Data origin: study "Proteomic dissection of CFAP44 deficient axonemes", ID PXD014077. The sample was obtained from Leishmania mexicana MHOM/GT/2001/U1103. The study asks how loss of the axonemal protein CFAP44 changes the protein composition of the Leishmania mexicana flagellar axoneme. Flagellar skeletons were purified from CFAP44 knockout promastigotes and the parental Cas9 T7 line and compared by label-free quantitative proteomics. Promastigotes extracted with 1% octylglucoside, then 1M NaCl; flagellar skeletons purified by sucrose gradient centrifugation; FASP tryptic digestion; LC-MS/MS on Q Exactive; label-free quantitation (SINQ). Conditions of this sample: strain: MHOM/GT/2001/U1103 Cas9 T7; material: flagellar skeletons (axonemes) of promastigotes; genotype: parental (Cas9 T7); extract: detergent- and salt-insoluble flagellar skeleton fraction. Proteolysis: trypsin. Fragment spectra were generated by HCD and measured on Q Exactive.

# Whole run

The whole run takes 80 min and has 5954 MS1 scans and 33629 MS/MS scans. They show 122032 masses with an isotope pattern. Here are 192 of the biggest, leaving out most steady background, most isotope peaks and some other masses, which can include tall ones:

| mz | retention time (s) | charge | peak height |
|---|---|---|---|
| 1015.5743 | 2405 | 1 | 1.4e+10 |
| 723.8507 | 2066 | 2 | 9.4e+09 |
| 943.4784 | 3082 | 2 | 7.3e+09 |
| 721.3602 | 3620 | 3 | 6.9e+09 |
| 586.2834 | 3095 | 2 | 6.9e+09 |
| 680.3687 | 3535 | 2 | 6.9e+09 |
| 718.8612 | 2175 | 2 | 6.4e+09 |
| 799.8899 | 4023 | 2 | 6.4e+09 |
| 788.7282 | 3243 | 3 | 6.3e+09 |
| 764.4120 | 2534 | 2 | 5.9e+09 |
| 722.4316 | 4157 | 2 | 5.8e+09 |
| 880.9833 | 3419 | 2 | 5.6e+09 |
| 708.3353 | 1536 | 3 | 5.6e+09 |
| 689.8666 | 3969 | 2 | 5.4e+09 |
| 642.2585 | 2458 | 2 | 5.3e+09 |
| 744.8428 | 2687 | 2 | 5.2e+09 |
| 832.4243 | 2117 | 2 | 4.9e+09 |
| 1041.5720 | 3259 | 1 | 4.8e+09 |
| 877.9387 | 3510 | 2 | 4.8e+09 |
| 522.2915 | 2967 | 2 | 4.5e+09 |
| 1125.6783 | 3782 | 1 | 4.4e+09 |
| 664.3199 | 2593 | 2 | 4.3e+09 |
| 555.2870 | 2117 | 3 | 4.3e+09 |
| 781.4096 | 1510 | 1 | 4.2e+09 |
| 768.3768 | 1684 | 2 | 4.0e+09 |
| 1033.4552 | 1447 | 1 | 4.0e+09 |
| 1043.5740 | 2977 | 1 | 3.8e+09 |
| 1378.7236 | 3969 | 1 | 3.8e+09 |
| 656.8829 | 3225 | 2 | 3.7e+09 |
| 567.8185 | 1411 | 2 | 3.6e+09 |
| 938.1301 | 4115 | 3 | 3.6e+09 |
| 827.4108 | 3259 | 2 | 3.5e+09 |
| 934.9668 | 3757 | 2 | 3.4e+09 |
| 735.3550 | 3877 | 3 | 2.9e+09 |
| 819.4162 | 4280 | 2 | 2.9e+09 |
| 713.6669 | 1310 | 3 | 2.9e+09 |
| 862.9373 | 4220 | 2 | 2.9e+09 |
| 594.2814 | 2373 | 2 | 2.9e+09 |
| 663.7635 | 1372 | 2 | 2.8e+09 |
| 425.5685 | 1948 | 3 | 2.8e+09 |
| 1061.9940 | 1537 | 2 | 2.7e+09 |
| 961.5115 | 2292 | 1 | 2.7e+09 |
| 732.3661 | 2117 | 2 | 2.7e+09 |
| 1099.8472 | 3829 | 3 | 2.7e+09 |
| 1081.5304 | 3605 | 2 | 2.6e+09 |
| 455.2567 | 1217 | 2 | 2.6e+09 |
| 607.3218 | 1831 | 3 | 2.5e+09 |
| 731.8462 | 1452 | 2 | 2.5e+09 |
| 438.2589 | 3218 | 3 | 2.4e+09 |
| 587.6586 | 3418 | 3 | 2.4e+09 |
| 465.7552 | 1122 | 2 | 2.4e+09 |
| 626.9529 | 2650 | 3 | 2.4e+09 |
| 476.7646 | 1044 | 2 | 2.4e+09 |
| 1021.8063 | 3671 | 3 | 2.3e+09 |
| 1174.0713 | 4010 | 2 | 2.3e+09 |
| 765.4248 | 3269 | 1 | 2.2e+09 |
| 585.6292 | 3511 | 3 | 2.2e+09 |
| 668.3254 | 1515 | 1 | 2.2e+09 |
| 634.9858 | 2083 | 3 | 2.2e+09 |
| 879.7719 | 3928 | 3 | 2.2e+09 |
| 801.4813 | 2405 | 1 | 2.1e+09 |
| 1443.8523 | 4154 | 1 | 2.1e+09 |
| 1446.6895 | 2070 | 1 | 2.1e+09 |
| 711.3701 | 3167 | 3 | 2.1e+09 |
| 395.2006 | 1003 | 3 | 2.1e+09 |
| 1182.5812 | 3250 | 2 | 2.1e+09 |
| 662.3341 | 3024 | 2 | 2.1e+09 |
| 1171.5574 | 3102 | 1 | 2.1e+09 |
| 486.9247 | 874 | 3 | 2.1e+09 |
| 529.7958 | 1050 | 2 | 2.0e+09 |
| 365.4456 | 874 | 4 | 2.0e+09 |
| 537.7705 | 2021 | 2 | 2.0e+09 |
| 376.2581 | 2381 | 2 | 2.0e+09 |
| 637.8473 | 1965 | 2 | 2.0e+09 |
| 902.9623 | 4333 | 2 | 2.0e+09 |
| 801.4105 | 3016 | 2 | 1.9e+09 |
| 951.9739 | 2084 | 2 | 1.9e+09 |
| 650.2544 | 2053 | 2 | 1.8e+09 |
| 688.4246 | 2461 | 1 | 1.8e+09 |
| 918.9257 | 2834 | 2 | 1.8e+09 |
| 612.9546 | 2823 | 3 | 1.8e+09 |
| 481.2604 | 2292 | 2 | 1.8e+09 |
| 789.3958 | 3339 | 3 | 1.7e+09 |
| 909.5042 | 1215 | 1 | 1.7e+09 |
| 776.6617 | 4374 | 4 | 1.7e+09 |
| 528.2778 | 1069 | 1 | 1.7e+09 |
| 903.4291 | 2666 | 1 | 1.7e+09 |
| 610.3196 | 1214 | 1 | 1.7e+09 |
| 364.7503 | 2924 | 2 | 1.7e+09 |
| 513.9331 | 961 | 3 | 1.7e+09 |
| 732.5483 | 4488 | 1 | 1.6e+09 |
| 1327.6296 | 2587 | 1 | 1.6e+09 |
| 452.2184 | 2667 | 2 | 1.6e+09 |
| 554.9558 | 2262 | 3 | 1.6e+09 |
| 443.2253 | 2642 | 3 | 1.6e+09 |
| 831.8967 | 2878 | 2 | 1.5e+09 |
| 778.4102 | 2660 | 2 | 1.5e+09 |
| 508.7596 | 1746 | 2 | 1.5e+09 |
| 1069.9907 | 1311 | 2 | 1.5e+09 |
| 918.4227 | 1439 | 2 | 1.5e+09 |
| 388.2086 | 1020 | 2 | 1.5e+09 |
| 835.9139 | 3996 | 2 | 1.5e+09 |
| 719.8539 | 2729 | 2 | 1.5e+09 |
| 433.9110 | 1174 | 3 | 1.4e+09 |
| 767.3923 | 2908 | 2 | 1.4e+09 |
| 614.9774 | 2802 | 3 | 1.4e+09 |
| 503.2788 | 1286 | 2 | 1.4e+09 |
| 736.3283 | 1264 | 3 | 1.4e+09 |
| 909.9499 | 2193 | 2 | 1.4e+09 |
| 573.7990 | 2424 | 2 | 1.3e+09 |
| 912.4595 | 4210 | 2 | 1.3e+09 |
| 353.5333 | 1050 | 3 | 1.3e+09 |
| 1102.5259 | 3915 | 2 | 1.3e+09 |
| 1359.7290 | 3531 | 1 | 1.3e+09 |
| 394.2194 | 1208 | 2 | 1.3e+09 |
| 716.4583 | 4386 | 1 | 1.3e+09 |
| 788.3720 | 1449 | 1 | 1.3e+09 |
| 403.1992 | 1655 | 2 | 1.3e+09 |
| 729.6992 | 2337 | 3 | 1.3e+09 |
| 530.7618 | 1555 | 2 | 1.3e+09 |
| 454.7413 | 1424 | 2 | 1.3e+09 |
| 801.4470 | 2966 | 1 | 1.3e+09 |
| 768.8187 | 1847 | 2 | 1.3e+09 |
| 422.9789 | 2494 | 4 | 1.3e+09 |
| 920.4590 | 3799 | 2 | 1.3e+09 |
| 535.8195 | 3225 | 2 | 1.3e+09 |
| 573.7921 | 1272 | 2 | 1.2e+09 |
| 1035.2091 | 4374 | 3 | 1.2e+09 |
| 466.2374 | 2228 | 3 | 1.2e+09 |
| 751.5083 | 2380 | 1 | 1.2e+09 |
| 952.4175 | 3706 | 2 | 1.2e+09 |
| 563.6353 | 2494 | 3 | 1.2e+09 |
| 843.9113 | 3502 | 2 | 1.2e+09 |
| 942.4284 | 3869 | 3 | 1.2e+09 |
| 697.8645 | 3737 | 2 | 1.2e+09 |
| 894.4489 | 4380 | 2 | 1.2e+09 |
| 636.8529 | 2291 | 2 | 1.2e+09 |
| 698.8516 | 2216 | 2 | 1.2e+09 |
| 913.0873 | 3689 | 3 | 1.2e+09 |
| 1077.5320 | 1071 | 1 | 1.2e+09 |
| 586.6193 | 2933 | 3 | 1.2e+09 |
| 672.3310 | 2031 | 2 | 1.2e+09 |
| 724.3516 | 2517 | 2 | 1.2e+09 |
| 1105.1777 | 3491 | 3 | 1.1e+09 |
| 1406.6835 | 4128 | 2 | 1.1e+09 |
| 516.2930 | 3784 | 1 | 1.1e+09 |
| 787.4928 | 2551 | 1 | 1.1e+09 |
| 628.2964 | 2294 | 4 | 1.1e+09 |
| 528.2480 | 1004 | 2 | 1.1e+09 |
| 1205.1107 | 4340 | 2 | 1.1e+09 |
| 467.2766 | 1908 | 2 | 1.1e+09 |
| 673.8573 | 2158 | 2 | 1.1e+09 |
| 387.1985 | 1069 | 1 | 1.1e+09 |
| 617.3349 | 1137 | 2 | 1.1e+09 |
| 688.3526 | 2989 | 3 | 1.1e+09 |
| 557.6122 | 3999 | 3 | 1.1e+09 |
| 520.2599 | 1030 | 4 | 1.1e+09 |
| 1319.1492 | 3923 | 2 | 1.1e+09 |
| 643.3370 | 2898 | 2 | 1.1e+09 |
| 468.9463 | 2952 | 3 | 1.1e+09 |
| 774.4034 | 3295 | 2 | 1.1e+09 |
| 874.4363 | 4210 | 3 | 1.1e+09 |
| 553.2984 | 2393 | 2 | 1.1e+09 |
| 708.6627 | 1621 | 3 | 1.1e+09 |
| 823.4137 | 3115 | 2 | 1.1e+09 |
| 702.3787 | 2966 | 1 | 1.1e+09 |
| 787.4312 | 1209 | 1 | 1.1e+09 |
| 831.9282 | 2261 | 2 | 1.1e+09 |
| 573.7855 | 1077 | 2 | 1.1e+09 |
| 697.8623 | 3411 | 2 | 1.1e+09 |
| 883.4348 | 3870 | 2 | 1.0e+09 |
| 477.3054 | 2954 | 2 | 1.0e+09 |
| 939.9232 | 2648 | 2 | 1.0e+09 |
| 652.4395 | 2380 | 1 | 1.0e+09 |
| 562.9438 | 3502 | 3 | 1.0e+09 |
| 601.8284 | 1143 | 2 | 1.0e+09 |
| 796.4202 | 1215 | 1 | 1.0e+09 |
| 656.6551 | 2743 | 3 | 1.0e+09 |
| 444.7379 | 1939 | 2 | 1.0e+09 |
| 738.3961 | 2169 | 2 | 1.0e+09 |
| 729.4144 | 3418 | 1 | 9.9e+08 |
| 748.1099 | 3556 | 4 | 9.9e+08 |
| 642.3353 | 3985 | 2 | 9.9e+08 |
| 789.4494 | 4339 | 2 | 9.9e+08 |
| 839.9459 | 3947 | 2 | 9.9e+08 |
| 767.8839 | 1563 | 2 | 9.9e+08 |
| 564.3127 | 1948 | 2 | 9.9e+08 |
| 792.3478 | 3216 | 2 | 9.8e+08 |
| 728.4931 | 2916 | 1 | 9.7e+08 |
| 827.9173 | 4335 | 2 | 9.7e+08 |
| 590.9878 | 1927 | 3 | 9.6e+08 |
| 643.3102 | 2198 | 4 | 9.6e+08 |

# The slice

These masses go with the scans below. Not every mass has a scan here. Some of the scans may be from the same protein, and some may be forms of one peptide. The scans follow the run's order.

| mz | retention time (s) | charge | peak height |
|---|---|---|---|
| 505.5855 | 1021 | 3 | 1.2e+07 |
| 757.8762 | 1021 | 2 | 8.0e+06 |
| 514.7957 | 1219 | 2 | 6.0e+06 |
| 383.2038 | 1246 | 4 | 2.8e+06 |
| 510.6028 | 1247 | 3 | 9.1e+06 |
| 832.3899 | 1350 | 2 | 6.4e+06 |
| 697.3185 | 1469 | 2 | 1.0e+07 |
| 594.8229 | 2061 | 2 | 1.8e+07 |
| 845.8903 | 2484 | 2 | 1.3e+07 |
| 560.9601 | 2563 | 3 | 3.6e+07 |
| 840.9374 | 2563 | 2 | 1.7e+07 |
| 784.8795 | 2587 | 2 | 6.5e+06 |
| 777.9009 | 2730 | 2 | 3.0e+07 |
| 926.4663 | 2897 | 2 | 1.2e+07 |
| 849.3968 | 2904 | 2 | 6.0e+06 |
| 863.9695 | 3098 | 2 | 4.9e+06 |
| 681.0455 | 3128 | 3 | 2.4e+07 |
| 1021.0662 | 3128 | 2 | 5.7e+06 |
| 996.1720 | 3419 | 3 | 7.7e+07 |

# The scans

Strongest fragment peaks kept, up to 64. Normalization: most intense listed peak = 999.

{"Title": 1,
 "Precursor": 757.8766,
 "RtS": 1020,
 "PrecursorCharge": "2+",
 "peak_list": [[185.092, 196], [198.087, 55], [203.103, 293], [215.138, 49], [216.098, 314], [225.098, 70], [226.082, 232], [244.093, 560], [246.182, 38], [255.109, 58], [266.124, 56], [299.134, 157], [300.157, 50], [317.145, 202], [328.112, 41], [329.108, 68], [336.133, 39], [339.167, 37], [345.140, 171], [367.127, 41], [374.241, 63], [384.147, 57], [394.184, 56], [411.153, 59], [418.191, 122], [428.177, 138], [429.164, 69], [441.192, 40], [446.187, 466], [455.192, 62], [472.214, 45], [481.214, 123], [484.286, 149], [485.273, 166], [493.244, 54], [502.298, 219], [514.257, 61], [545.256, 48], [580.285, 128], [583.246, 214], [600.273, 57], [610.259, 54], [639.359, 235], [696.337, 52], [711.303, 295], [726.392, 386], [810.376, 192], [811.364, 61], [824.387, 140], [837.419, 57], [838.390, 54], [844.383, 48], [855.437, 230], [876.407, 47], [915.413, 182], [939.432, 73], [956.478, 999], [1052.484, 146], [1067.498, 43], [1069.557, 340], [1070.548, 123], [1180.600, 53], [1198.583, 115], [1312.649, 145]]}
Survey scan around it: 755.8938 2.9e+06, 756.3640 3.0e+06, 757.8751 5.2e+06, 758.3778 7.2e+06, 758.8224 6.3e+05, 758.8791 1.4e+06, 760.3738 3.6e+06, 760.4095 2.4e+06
Assignments: 246.182 -> y2 +VK; 374.241 -> y3 +Q; 502.298 -> y4 +Q; 639.359 -> y5 +H; 726.392 -> y6 +S; 855.437 -> y7 +E; 956.478 -> y8 +T; 1069.557 -> y9 +I; 1312.649 -> y11 +NE; 203.103 -> b2 +TT; 317.145 -> b3 +N; 446.187 -> b4 +E; 876.407 -> b8; 484.286 -> y4-H2O; 485.273 -> y4-NH3; 837.419 -> y7-H2O; 838.390 -> y7-NH3; 1180.600 -> y10-H2O; 185.092 -> b2-H2O; 299.134 -> b3-H2O; 428.177 -> b4-H2O; 429.164 -> b4-NH3; 418.191 -> a4; 198.087 -> internal TN-H2O; 215.138 -> internal IT; 216.098 -> internal TN; 225.098 -> internal SH; 226.082 -> internal NE-H2O; 244.093 -> internal NE; 266.124 -> internal HQ; 345.140 -> internal TNE; 394.184 -> internal HQQ; 455.192 -> internal TESH; 481.214 -> internal SHQQ
Peptide: TTNEITESHQQVK (firm)

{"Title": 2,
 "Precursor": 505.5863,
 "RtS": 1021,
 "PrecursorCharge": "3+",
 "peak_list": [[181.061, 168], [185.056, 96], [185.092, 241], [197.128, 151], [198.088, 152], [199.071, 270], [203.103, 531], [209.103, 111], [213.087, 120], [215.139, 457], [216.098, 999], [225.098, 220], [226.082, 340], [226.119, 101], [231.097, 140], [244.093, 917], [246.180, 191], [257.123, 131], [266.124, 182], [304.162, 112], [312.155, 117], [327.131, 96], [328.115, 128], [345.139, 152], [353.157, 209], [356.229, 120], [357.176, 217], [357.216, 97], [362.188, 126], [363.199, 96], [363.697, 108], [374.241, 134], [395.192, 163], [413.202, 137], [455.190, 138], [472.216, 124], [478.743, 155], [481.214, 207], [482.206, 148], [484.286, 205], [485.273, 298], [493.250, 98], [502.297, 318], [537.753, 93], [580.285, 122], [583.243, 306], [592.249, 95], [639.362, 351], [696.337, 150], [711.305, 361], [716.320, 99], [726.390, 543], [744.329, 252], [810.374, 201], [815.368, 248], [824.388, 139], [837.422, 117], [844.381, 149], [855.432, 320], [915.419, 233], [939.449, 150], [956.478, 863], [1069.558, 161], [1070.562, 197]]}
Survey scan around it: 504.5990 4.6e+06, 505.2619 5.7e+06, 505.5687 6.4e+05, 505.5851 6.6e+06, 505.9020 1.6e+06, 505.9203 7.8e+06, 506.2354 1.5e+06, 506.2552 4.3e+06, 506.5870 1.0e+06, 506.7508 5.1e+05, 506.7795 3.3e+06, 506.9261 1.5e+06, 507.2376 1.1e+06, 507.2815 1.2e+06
Same neutral mass as scan 1, in a different charge state and at about the same time. Shared peaks include that scan's y2, y3, y4, y5, y6, y7, y8 and y9.
Assignments: 246.180 -> y2 +VK; 374.241 -> y3 +Q; 502.297 -> y4 +Q; 639.362 -> y5 +H; 726.390 -> y6 +S; 363.697 -> y6++; 855.432 -> y7 +E; 956.478 -> y8 +T; 478.743 -> y8++; 1069.558 -> y9 +I; 203.103 -> b2 +TT; 356.229 -> y3-H2O; 357.216 -> y3-NH3; 484.286 -> y4-H2O; 485.273 -> y4-NH3; 837.422 -> y7-H2O; 939.449 -> y8-NH3; 185.092 -> b2-H2O; 327.131 -> internal TNE-H2O; 345.139 -> internal TNE; 353.157 -> internal SHQ; 357.176 -> internal NEI; 455.190 -> internal TESH; 481.214 -> internal SHQQ; 493.250 -> internal HQQV; 1070.562 -> y9 iso1
Peptide: TTNEITESHQQVK (firm)

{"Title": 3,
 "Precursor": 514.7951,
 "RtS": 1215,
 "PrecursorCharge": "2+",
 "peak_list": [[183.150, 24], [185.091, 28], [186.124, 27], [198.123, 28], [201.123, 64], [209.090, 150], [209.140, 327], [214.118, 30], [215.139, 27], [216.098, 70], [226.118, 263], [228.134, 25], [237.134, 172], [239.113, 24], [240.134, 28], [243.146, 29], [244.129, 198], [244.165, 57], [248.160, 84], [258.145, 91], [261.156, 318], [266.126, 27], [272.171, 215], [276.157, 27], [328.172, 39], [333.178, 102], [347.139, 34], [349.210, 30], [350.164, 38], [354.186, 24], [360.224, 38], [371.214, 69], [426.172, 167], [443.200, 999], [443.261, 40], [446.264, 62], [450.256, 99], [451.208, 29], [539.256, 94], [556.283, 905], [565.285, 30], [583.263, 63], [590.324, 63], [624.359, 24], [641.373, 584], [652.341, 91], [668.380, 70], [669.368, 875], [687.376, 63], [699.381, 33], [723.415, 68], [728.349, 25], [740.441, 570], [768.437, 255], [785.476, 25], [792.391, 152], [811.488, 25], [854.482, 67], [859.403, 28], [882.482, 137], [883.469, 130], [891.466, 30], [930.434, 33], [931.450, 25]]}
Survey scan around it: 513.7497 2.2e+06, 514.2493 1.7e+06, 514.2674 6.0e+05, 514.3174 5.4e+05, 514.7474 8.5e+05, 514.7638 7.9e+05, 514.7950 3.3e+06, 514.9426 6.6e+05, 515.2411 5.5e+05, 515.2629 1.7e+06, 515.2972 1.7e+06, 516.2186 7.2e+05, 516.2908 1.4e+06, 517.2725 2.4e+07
Assignments: 261.156 -> y2 +NK; 360.224 -> y3 +V; 328.172 -> b3 +RGN; 443.200 -> b4 +D; 556.283 -> b5 +L; 669.368 -> b6 +I; 768.437 -> b7 +V; 882.482 -> b8 +N; 243.146 -> y2-H2O; 244.129 -> y2-NH3; 426.172 -> b4-NH3; 539.256 -> b5-NH3; 652.341 -> b6-NH3; 641.373 -> a6; 740.441 -> a7; 854.482 -> a8; 186.124 -> internal VN-CO; 214.118 -> internal VN
Peptide: RGNDLIVNK (firm)
Apparently also in the isolation window: HVMTNLGEK/2 at m/z 514.76, with 237.134 -> b2; 276.157 -> y2; 333.178 -> y3; 446.264 -> y4; 583.263 -> b5; 792.391 -> y7; 891.466 -> y8

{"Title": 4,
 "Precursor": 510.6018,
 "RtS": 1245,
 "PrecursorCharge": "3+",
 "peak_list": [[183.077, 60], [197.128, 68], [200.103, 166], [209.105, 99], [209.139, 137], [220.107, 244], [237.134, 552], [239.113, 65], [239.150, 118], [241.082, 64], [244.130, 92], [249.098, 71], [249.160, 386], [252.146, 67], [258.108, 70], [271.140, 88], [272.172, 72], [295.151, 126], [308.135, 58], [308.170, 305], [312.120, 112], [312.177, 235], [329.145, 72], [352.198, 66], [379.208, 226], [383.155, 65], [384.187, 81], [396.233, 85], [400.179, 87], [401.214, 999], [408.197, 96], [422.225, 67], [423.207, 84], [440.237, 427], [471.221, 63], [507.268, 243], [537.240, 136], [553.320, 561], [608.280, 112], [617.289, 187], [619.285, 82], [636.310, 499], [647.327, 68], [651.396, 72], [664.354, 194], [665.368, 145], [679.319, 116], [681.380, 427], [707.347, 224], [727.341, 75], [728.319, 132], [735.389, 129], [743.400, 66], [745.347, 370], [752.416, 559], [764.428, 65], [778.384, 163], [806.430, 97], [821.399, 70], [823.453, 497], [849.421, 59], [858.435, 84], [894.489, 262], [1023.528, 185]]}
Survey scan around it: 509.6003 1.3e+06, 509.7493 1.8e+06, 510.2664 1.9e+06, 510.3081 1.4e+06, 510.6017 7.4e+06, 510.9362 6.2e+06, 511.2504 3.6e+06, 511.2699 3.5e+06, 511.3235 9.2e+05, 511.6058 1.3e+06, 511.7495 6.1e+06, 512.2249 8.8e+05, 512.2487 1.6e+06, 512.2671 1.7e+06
Assignments: 312.177 -> y2 +HR; 440.237 -> y3 +Q; 553.320 -> y4 +L; 681.380 -> y5 +Q; 752.416 -> y6 +A; 823.453 -> y7 +A; 894.489 -> y8 +A; 1023.528 -> y9 +E; 237.134 -> b2 +VH; 308.170 -> b3 +A; 379.208 -> b4 +A; 507.268 -> b5 +Q; 636.310 -> b6 +E; 707.347 -> b7 +A; 778.384 -> b8 +A; 849.421 -> b9 +A; 295.151 -> y2-NH3; 422.225 -> y3-H2O; 423.207 -> y3-NH3; 664.354 -> y5-NH3; 735.389 -> y6-NH3; 806.430 -> y7-NH3; 619.285 -> b6-NH3; 209.139 -> a2; 200.103 -> internal AQ; 209.105 -> internal HA; 258.108 -> internal QE; 271.140 -> internal AAQ; 329.145 -> internal AQE; 408.197 -> internal HAAQ
Peptide: VHAAQEAAAQLQHR (firm)

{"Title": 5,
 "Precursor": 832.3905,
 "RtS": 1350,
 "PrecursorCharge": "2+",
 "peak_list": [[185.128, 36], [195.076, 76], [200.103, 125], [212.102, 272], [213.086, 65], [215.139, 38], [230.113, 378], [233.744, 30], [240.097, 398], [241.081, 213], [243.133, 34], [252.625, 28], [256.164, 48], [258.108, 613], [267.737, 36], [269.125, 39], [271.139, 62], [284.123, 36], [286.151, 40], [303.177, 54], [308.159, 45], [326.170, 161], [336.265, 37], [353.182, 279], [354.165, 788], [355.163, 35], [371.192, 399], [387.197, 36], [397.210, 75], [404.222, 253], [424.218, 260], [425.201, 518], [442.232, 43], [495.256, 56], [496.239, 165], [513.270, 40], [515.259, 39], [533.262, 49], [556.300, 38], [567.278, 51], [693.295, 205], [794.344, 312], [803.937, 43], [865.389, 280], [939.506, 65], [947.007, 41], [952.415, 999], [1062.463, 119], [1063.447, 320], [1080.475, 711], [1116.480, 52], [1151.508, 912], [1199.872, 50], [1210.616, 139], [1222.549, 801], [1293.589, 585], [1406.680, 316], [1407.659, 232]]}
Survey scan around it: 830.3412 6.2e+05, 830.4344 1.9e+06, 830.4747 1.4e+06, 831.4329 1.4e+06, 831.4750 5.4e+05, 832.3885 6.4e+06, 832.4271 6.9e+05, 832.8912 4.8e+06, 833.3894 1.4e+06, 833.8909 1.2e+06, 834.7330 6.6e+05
Assignments: 303.177 -> y2 +QR; 404.222 -> y3 +T; 533.262 -> y4 +E; 693.295 -> y5 +C[+57.0215]; 794.344 -> y6 +T; 865.389 -> y7 +A; 952.415 -> y8 +S; 1080.475 -> y9 +Q; 1151.508 -> y10 +A; 1222.549 -> y11 +A; 1293.589 -> y12 +A; 1406.680 -> y13 +L; 258.108 -> b2 +QE; 371.192 -> b3 +L; 442.232 -> b4 +A; 513.270 -> b5 +A; 286.151 -> y2-NH3; 387.197 -> y3-NH3; 515.259 -> y4-H2O; 1062.463 -> y9-H2O; 1063.447 -> y9-NH3; 240.097 -> b2-H2O; 241.081 -> b2-NH3; 353.182 -> b3-H2O; 354.165 -> b3-NH3; 424.218 -> b4-H2O; 425.201 -> b4-NH3; 495.256 -> b5-H2O; 496.239 -> b5-NH3; 567.278 -> b6-NH3; 230.113 -> a2; 185.128 -> internal LA; 200.103 -> internal AQ; 215.139 -> internal EL-CO; 243.133 -> internal EL; 256.164 -> internal LAA; 271.139 -> internal AAQ
Peptide: QELAAAQSATC[+57.0215]ETQR (firm)

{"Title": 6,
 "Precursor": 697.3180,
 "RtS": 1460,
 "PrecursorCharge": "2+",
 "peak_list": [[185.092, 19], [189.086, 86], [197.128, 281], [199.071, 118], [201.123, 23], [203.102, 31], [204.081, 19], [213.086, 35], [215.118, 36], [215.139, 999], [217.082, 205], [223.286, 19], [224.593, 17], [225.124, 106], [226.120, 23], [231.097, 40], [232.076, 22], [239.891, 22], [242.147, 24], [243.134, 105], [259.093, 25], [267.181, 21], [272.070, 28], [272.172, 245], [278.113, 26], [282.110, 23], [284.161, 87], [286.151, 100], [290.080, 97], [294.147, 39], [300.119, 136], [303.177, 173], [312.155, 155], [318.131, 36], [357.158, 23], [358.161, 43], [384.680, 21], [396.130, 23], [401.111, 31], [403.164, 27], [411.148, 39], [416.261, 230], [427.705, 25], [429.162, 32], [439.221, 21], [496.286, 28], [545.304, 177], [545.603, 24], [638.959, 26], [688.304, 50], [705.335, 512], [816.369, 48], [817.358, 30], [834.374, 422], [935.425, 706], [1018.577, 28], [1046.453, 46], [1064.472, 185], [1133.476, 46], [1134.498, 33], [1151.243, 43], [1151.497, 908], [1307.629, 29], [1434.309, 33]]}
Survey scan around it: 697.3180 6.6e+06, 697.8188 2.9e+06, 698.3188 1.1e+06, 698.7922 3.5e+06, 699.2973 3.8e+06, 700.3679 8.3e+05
Assignments: 303.177 -> y2 +QR; 416.261 -> y3 +I; 545.304 -> y4 +E; 705.335 -> y5 +C[+57.0215]; 834.374 -> y6 +E; 935.425 -> y7 +T; 1064.472 -> y8 +E; 1151.497 -> y9 +S; 243.134 -> b2 +EI; 286.151 -> y2-NH3; 816.369 -> y6-H2O; 817.358 -> y6-NH3; 1046.453 -> y8-H2O; 1133.476 -> y9-H2O; 225.124 -> b2-H2O; 312.155 -> b3-H2O; 215.139 -> a2; 688.304 -> prec-H2O++; 189.086 -> internal SE-CO; 199.071 -> internal SE-H2O; 201.123 -> internal IS; 203.102 -> internal ET-CO; 213.086 -> internal ET-H2O; 217.082 -> internal SE; 231.097 -> internal ET; 272.070 -> internal EC[+57.0215]-H2O; 290.080 -> internal EC[+57.0215]; 300.119 -> internal SET-H2O; 318.131 -> internal SET; 403.164 -> internal C[+57.0215]EI
Peptide: EISETEC[+57.0215]EIQR (firm)

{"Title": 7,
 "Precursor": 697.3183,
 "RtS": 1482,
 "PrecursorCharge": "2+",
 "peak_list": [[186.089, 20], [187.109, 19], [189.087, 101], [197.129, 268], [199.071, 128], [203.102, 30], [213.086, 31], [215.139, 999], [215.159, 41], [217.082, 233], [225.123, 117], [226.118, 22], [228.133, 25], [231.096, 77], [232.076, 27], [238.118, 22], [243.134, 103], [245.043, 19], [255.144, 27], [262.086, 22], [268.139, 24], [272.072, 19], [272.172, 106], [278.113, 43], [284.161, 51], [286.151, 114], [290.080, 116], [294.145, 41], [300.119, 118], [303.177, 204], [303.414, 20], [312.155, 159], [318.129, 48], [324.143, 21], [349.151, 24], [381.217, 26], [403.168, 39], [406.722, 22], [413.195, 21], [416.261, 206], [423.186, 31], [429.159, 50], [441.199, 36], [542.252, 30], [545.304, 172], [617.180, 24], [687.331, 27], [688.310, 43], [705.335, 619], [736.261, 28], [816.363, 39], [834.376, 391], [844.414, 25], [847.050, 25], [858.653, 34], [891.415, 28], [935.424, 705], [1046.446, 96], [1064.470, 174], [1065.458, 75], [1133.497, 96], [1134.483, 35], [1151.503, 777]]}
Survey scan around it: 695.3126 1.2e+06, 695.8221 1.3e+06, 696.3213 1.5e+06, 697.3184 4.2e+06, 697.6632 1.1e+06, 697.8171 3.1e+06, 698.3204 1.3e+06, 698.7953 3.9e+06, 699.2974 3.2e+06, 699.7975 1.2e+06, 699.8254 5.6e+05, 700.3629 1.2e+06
The same precursor as scan 6 and at about the same time. Recurring here: that scan's y2, y3, y4, y5, y6, y7, y8 and y9.
Assignments: 303.177 -> y2 +QR; 416.261 -> y3 +I; 545.304 -> y4 +E; 705.335 -> y5 +C[+57.0215]; 834.376 -> y6 +E; 935.424 -> y7 +T; 1064.470 -> y8 +E; 1151.503 -> y9 +S; 243.134 -> b2 +EI; 286.151 -> y2-NH3; 816.363 -> y6-H2O; 1133.497 -> y9-H2O; 1134.483 -> y9-NH3; 225.123 -> b2-H2O; 312.155 -> b3-H2O; 441.199 -> b4-H2O; 215.139 -> a2; 688.310 -> prec-H2O++; 189.087 -> internal SE-CO; 199.071 -> internal SE-H2O; 203.102 -> internal ET-CO; 213.086 -> internal ET-H2O; 217.082 -> internal SE; 231.096 -> internal ET; 262.086 -> internal EC[+57.0215]-CO; 272.072 -> internal EC[+57.0215]-H2O; 290.080 -> internal EC[+57.0215]; 300.119 -> internal SET-H2O; 318.129 -> internal SET; 403.168 -> internal C[+57.0215]EI
Peptide: EISETEC[+57.0215]EIQR (firm)

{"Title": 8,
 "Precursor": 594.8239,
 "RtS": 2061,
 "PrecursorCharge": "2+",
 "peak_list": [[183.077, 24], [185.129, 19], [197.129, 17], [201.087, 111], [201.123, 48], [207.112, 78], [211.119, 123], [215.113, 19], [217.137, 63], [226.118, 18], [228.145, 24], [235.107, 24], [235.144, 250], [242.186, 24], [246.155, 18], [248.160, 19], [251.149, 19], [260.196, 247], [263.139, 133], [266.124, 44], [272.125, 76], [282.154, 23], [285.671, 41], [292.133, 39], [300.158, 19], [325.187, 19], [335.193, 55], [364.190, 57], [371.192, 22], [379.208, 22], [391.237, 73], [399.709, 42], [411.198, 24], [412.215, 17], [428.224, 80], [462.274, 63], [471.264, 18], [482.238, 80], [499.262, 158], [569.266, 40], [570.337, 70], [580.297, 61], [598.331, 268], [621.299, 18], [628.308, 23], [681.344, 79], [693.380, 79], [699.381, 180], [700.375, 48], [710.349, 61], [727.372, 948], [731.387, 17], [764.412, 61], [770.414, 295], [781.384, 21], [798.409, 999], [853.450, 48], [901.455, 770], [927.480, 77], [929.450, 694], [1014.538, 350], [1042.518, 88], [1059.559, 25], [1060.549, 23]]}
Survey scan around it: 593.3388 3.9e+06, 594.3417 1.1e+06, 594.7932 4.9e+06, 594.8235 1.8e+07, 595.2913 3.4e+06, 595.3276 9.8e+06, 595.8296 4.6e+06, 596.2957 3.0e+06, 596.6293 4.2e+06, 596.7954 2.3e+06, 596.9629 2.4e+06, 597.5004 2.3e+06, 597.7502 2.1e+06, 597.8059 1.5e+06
Assignments: 260.196 -> y2 +LK; 391.237 -> y3 +M; 462.274 -> y4 +A; 228.145 -> b2 +AR; 428.224 -> b4 +AE; 499.262 -> b5 +A; 598.331 -> b6 +V; 727.372 -> b7 +E; 364.190 -> b7++; 798.409 -> b8 +A; 399.709 -> b8++; 929.450 -> b9 +M; 242.186 -> y2-H2O; 211.119 -> b2-NH3; 282.154 -> b3-NH3; 411.198 -> b4-NH3; 482.238 -> b5-NH3; 710.349 -> b7-NH3; 781.384 -> b8-NH3; 471.264 -> a5; 570.337 -> a6; 699.381 -> a7; 770.414 -> a8; 901.455 -> a9; 183.077 -> internal AE-H2O; 201.087 -> internal AE; 272.125 -> internal AEA; 300.158 -> internal EAV; 371.192 -> internal AEAV
Peptide: ARAEAVEAMLK (firm)

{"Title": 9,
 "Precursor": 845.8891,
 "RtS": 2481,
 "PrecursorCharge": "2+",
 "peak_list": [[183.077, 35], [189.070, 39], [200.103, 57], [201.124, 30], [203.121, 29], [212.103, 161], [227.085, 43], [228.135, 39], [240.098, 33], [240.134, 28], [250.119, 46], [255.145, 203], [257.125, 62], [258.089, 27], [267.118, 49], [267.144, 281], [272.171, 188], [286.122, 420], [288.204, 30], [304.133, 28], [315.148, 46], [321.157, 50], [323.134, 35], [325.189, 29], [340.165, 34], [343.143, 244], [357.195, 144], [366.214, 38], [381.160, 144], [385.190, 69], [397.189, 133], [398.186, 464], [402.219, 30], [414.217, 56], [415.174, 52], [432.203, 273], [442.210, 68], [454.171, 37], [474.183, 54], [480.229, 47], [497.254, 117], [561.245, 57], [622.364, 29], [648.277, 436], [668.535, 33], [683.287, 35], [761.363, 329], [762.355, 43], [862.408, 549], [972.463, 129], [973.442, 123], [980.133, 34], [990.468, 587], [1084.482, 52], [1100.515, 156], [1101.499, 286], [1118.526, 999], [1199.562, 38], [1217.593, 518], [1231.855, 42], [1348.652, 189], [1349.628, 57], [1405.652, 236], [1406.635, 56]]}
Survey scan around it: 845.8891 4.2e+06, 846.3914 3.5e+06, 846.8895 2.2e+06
Assignments: 272.171 -> y2 +PR; 432.203 -> y3 +C[+57.0215]; 561.245 -> y4 +E; 648.277 -> y5 +S; 761.363 -> y6 +I; 862.408 -> y7 +T; 990.468 -> y8 +Q; 1118.526 -> y9 +Q; 1217.593 -> y10 +V; 1405.652 -> y12 +GM; 189.070 -> b2 +MG; 286.122 -> b3 +P; 343.143 -> b4 +G; 474.183 -> b5 +M; 255.145 -> y2-NH3; 415.174 -> y3-NH3; 972.463 -> y8-H2O; 973.442 -> y8-NH3; 1100.515 -> y9-H2O; 1101.499 -> y9-NH3; 315.148 -> a4; 201.124 -> internal IS; 212.103 -> internal GPG; 228.135 -> internal VQ; 257.125 -> internal QQ; 258.089 -> internal C[+57.0215]P; 385.190 -> internal PGMV
Peptide: MGPGMVQQTISEC[+57.0215]PR (firm)

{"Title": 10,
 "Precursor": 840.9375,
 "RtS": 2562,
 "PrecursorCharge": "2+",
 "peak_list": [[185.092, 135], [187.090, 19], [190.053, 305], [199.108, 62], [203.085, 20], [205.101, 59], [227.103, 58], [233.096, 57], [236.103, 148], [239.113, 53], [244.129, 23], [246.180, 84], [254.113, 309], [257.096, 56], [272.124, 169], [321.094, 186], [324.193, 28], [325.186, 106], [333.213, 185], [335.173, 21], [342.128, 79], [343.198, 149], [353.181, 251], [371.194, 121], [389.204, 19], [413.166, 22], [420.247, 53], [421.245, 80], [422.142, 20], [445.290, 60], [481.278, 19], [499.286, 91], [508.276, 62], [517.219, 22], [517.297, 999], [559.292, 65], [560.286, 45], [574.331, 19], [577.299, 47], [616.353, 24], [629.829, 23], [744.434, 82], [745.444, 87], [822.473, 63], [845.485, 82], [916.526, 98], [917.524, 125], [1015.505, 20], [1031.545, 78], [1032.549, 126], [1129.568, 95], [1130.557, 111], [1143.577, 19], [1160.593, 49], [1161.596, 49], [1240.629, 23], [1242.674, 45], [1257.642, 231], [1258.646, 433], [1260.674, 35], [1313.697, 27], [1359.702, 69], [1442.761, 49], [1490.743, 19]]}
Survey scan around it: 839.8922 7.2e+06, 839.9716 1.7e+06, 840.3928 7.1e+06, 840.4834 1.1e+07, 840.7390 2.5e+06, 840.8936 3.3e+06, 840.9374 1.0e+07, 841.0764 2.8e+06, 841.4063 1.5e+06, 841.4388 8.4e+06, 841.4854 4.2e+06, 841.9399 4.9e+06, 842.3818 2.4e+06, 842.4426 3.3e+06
Assignments: 1242.674 -> y11; 1313.697 -> y12 +A; 1442.761 -> y13 +E; 239.113 -> b2 +TH
Peptide: THEALSVVQNELNAR (tentative)

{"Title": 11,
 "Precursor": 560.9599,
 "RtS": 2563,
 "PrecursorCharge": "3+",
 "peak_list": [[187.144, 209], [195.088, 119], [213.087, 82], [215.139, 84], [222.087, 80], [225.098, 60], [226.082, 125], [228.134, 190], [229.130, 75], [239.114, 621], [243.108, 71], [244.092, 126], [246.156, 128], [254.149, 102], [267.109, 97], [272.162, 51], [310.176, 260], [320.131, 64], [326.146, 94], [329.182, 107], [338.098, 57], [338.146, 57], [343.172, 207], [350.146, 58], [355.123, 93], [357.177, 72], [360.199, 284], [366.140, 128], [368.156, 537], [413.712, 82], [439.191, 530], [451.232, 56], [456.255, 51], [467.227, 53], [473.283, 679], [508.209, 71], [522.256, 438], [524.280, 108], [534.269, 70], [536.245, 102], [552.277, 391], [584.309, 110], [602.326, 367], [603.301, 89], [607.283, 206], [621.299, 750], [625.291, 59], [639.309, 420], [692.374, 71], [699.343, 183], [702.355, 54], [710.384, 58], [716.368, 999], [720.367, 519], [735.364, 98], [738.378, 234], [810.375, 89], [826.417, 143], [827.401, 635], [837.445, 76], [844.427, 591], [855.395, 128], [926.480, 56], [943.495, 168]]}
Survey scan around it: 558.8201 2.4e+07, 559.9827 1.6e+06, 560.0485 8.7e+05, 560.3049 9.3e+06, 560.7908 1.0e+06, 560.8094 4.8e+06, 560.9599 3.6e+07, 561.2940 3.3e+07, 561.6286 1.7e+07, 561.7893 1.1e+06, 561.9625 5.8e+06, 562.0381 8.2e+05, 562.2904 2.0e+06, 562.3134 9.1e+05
Assignments: 246.156 -> y2 +AR; 360.199 -> y3 +N; 473.283 -> y4 +L; 602.326 -> y5 +E; 716.368 -> y6 +N; 844.427 -> y7 +Q; 943.495 -> y8 +V; 239.114 -> b2 +TH; 368.156 -> b3 +E; 439.191 -> b4 +A; 552.277 -> b5 +L; 639.309 -> b6 +S; 738.378 -> b7 +V; 837.445 -> b8 +V; 229.130 -> y2-NH3; 343.172 -> y3-NH3; 456.255 -> y4-NH3; 584.309 -> y5-H2O; 699.343 -> y6-NH3; 826.417 -> y7-H2O; 827.401 -> y7-NH3; 413.712 -> y7-H2O++; 350.146 -> b3-H2O; 534.269 -> b5-H2O; 621.299 -> b6-H2O; 720.367 -> b7-H2O; 524.280 -> a5; 710.384 -> a7; 226.082 -> internal NE-H2O; 228.134 -> internal VQ; 243.108 -> internal QN; 244.092 -> internal NE; 254.149 -> internal ALS-H2O; 267.109 -> internal HE; 272.162 -> internal ALS; 338.146 -> internal HEA; 357.177 -> internal NEL; 451.232 -> internal HEAL
Peptide: THEALSVVQNELNAR (firm)

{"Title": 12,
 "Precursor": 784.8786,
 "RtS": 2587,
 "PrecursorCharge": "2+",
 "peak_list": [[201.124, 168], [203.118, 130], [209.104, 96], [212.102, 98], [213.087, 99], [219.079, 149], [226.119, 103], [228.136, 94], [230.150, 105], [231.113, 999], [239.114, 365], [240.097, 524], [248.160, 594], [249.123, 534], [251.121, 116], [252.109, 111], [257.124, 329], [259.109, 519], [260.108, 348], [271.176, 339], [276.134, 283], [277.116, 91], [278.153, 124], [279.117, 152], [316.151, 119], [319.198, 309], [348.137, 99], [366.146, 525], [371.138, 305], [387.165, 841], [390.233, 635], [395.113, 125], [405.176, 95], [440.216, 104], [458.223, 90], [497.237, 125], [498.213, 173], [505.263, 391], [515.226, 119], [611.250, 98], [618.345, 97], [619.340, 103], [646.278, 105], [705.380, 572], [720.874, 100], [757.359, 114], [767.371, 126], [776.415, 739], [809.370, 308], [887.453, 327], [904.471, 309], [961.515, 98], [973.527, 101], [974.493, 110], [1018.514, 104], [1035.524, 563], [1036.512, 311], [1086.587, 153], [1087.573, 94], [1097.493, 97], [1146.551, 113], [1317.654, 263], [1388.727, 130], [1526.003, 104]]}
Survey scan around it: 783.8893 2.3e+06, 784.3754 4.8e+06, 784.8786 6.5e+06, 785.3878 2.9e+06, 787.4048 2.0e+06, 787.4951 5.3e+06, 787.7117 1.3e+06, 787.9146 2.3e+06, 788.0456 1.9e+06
Assignments: 248.160 -> y2 +TK; 319.198 -> y3 +A; 390.233 -> y4 +A; 505.263 -> y5 +D; 618.345 -> y6 +L; 705.380 -> y7 +S; 776.415 -> y8 +A; 904.471 -> y9 +Q; 1035.524 -> y10 +M; 277.116 -> b2 +EF; 405.176 -> b3 +Q; 230.150 -> y2-H2O; 887.453 -> y9-NH3; 1146.551 -> y11-NH3; 259.109 -> b2-H2O; 387.165 -> b3-H2O; 515.226 -> b4-H2O; 249.123 -> a2; 201.124 -> internal SL; 257.124 -> internal QQ; 260.108 -> internal QM; 276.134 -> internal FQ; 316.151 -> internal SLD
Peptide: EFQQMQASLDAATK picked at isotope +1 (firm)

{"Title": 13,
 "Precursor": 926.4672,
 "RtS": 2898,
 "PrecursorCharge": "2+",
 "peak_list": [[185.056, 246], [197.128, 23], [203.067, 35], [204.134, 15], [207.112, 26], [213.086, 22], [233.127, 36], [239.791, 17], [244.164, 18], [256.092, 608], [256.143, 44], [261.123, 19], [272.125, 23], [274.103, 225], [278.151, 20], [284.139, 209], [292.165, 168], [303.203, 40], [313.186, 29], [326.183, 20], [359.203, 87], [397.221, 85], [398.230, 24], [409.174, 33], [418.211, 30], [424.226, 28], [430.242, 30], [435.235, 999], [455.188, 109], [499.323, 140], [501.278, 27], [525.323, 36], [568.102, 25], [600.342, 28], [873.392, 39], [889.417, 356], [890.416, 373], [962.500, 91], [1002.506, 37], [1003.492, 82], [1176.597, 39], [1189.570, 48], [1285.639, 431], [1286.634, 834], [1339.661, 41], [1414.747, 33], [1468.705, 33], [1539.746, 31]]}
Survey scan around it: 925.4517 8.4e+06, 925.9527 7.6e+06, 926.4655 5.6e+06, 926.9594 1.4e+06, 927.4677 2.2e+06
Assignments: 359.203 -> y3 +PSR; 430.242 -> y4 +A; 501.278 -> y5 +A; 600.342 -> y6 +V; 962.500 -> y9 +AYQ; 1176.597 -> y11 +DV; 1339.661 -> y12 +Y; 1468.705 -> y13 +E; 1539.746 -> y14 +A; 313.186 -> b3 +AIQ; 890.416 -> b8; 873.392 -> b8-NH3
Peptide: AIQAEYDVAYQVAAPSR (good)

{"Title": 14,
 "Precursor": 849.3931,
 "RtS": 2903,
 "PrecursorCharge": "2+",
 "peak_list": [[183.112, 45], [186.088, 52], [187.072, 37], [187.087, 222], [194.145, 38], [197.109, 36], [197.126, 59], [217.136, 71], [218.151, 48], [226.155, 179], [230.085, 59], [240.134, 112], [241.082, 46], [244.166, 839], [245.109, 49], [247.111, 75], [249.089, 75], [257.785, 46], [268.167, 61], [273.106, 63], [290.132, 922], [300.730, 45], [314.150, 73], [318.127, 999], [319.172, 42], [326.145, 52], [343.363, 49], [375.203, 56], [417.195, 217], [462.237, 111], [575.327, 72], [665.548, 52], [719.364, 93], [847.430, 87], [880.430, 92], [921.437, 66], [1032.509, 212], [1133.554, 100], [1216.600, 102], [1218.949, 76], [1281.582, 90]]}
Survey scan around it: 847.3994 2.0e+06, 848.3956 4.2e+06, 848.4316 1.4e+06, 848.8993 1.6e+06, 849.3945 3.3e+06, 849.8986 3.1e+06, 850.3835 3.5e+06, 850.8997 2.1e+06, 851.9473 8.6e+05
Assignments: no assignments
Peptide: unidentified

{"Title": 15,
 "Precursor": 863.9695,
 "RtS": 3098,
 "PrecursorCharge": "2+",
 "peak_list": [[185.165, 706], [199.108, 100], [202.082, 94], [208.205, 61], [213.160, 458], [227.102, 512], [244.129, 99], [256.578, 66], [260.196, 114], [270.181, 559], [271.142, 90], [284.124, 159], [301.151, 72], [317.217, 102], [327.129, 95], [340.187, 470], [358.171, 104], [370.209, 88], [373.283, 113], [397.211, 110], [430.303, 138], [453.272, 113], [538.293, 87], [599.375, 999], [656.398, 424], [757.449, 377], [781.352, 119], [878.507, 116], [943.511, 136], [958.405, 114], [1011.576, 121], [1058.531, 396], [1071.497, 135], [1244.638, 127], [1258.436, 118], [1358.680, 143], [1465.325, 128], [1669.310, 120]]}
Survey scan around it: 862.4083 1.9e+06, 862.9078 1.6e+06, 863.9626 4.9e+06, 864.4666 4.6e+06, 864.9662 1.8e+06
Assignments: 260.196 -> y2 +IK; 373.283 -> y3 +L; 599.375 -> y5 +PE; 757.449 -> y7 +GT; 943.511 -> y9 +AD; 1058.531 -> y10 +D; 1244.638 -> y12 +SV; 1358.680 -> y13 +N; 213.160 -> b2 +LV; 270.181 -> b3 +G; 185.165 -> a2; 199.108 -> internal TP; 202.082 -> internal NS; 227.102 -> internal PE; 271.142 -> internal GVN; 301.151 -> internal VNS; 340.187 -> internal PEL; 358.171 -> internal GVNS; 370.209 -> internal VGVN; 453.272 -> internal PELI
Peptide: LVGVNSVDADGTPELIK (firm)

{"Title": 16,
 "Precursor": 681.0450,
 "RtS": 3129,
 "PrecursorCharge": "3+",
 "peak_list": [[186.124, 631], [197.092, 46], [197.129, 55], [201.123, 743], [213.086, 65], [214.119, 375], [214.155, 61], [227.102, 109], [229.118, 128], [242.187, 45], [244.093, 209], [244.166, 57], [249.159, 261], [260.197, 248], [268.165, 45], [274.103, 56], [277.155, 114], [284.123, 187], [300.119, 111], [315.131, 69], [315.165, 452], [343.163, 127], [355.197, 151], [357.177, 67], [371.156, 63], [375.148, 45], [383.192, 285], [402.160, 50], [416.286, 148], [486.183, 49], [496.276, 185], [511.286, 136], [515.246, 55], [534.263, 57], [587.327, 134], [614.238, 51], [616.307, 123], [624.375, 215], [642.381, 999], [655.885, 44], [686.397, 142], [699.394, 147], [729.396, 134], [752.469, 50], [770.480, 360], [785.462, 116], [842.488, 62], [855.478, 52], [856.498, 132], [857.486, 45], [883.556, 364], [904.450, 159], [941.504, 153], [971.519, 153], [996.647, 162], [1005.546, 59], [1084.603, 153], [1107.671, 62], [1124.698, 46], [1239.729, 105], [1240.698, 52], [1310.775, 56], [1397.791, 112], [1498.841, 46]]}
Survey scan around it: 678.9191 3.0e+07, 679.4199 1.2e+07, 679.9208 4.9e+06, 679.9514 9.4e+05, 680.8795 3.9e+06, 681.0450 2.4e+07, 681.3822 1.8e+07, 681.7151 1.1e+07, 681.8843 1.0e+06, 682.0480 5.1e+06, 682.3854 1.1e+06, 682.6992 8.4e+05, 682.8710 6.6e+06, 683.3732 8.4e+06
Assignments: 260.197 -> y2 +IK; 416.286 -> y4 +GV; 642.381 -> y6 +PE; 770.480 -> y7 +K; 883.556 -> y8 +L; 996.647 -> y9 +I; 1124.698 -> y10 +Q; 1239.729 -> y11 +D; 1310.775 -> y12 +A; 655.885 -> y12++; 1397.791 -> y13 +S; 699.394 -> y13++; 1498.841 -> y14 +T; 201.123 -> b2 +TV; 315.165 -> b3 +N; 242.187 -> y2-H2O; 624.375 -> y6-H2O; 752.469 -> y7-H2O; 1107.671 -> y10-NH3; 855.478 -> y16-NH3++; 186.124 -> internal VN-CO; 214.119 -> internal VN; 227.102 -> internal PE; 229.118 -> internal VE; 244.093 -> internal DQ; 274.103 -> internal SAD; 284.123 -> internal PEG; 315.131 -> internal ADQ; 343.163 -> internal NVE; 355.197 -> internal KPE; 357.177 -> internal DQI; 375.148 -> internal TSAD; 383.192 -> internal PEGV; 402.160 -> internal SADQ; 496.276 -> internal PEGVI
Peptide: TVNVETSADQILKPEGVIK (firm)

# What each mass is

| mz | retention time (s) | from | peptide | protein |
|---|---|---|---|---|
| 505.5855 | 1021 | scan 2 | TTNEITESHQQVK | Kinesin motor domain-containing protein (E9ATU9) |
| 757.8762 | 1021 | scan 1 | TTNEITESHQQVK | Kinesin motor domain-containing protein (E9ATU9) |
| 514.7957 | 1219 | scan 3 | RGNDLIVNK | Chaperone protein DNAj (E9B6H7) |
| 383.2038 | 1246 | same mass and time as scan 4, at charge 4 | VHAAQEAAAQLQHR | Uncharacterized protein (E9AWV8) |
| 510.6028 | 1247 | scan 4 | VHAAQEAAAQLQHR | Uncharacterized protein (E9AWV8) |
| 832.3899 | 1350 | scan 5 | QELAAAQSATC[+57.0215]ETQR | Uncharacterized protein (E9AWV8) |
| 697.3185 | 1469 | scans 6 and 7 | EISETEC[+57.0215]EIQR | Kinesin motor domain-containing protein (E9ATU9) |
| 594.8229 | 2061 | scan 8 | ARAEAVEAMLK | Kinesin motor domain-containing protein (E9ATU9) |
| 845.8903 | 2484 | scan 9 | MGPGMVQQTISEC[+57.0215]PR | Chaperone protein DNAj (E9B6H7) |
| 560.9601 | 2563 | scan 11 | THEALSVVQNELNAR | Kinesin motor domain-containing protein (E9ATU9) |
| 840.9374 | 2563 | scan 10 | THEALSVVQNELNAR (uncertain) | Kinesin motor domain-containing protein (E9ATU9), if the peptide is right |
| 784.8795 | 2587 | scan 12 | EFQQMQASLDAATK picked at isotope +1 | Kinesin motor domain-containing protein (E9ATU9) |
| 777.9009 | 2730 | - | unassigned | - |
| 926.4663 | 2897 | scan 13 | AIQAEYDVAYQVAAPSR | Kinesin motor domain-containing protein (E9ATU9) |
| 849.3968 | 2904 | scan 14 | unassigned | - |
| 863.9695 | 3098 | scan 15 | LVGVNSVDADGTPELIK | Kinesin motor domain-containing protein (E9ATU9) |
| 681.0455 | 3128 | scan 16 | TVNVETSADQILKPEGVIK | Chaperone protein DNAj (E9B6H7) |
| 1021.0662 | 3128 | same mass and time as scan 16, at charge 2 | TVNVETSADQILKPEGVIK | Chaperone protein DNAj (E9B6H7) |
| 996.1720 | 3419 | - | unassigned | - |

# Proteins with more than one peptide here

- Scans 1, 2, 6, 7, 8, 11, 12, 13 and 15: 7 peptides of Kinesin motor domain-containing protein (LMXM_36_5150, E9ATU9). These scans cover residues 207-223, 383-397, 411-423, 456-469, 480-490, 567-583 and 598-608 of its 625 residues. Scan 10 may belong here too.
- Scans 3, 9 and 16: 3 peptides of Chaperone protein DNAj (LMXM_34_2980, E9B6H7). These scans cover residues 230-244, 319-327 and 349-367 of its 479 residues.
- Scans 4 and 5: 2 peptides of Uncharacterized protein (LMXM_24_1160, E9AWV8). These scans cover residues 431-444 and 450-464 of its 976 residues.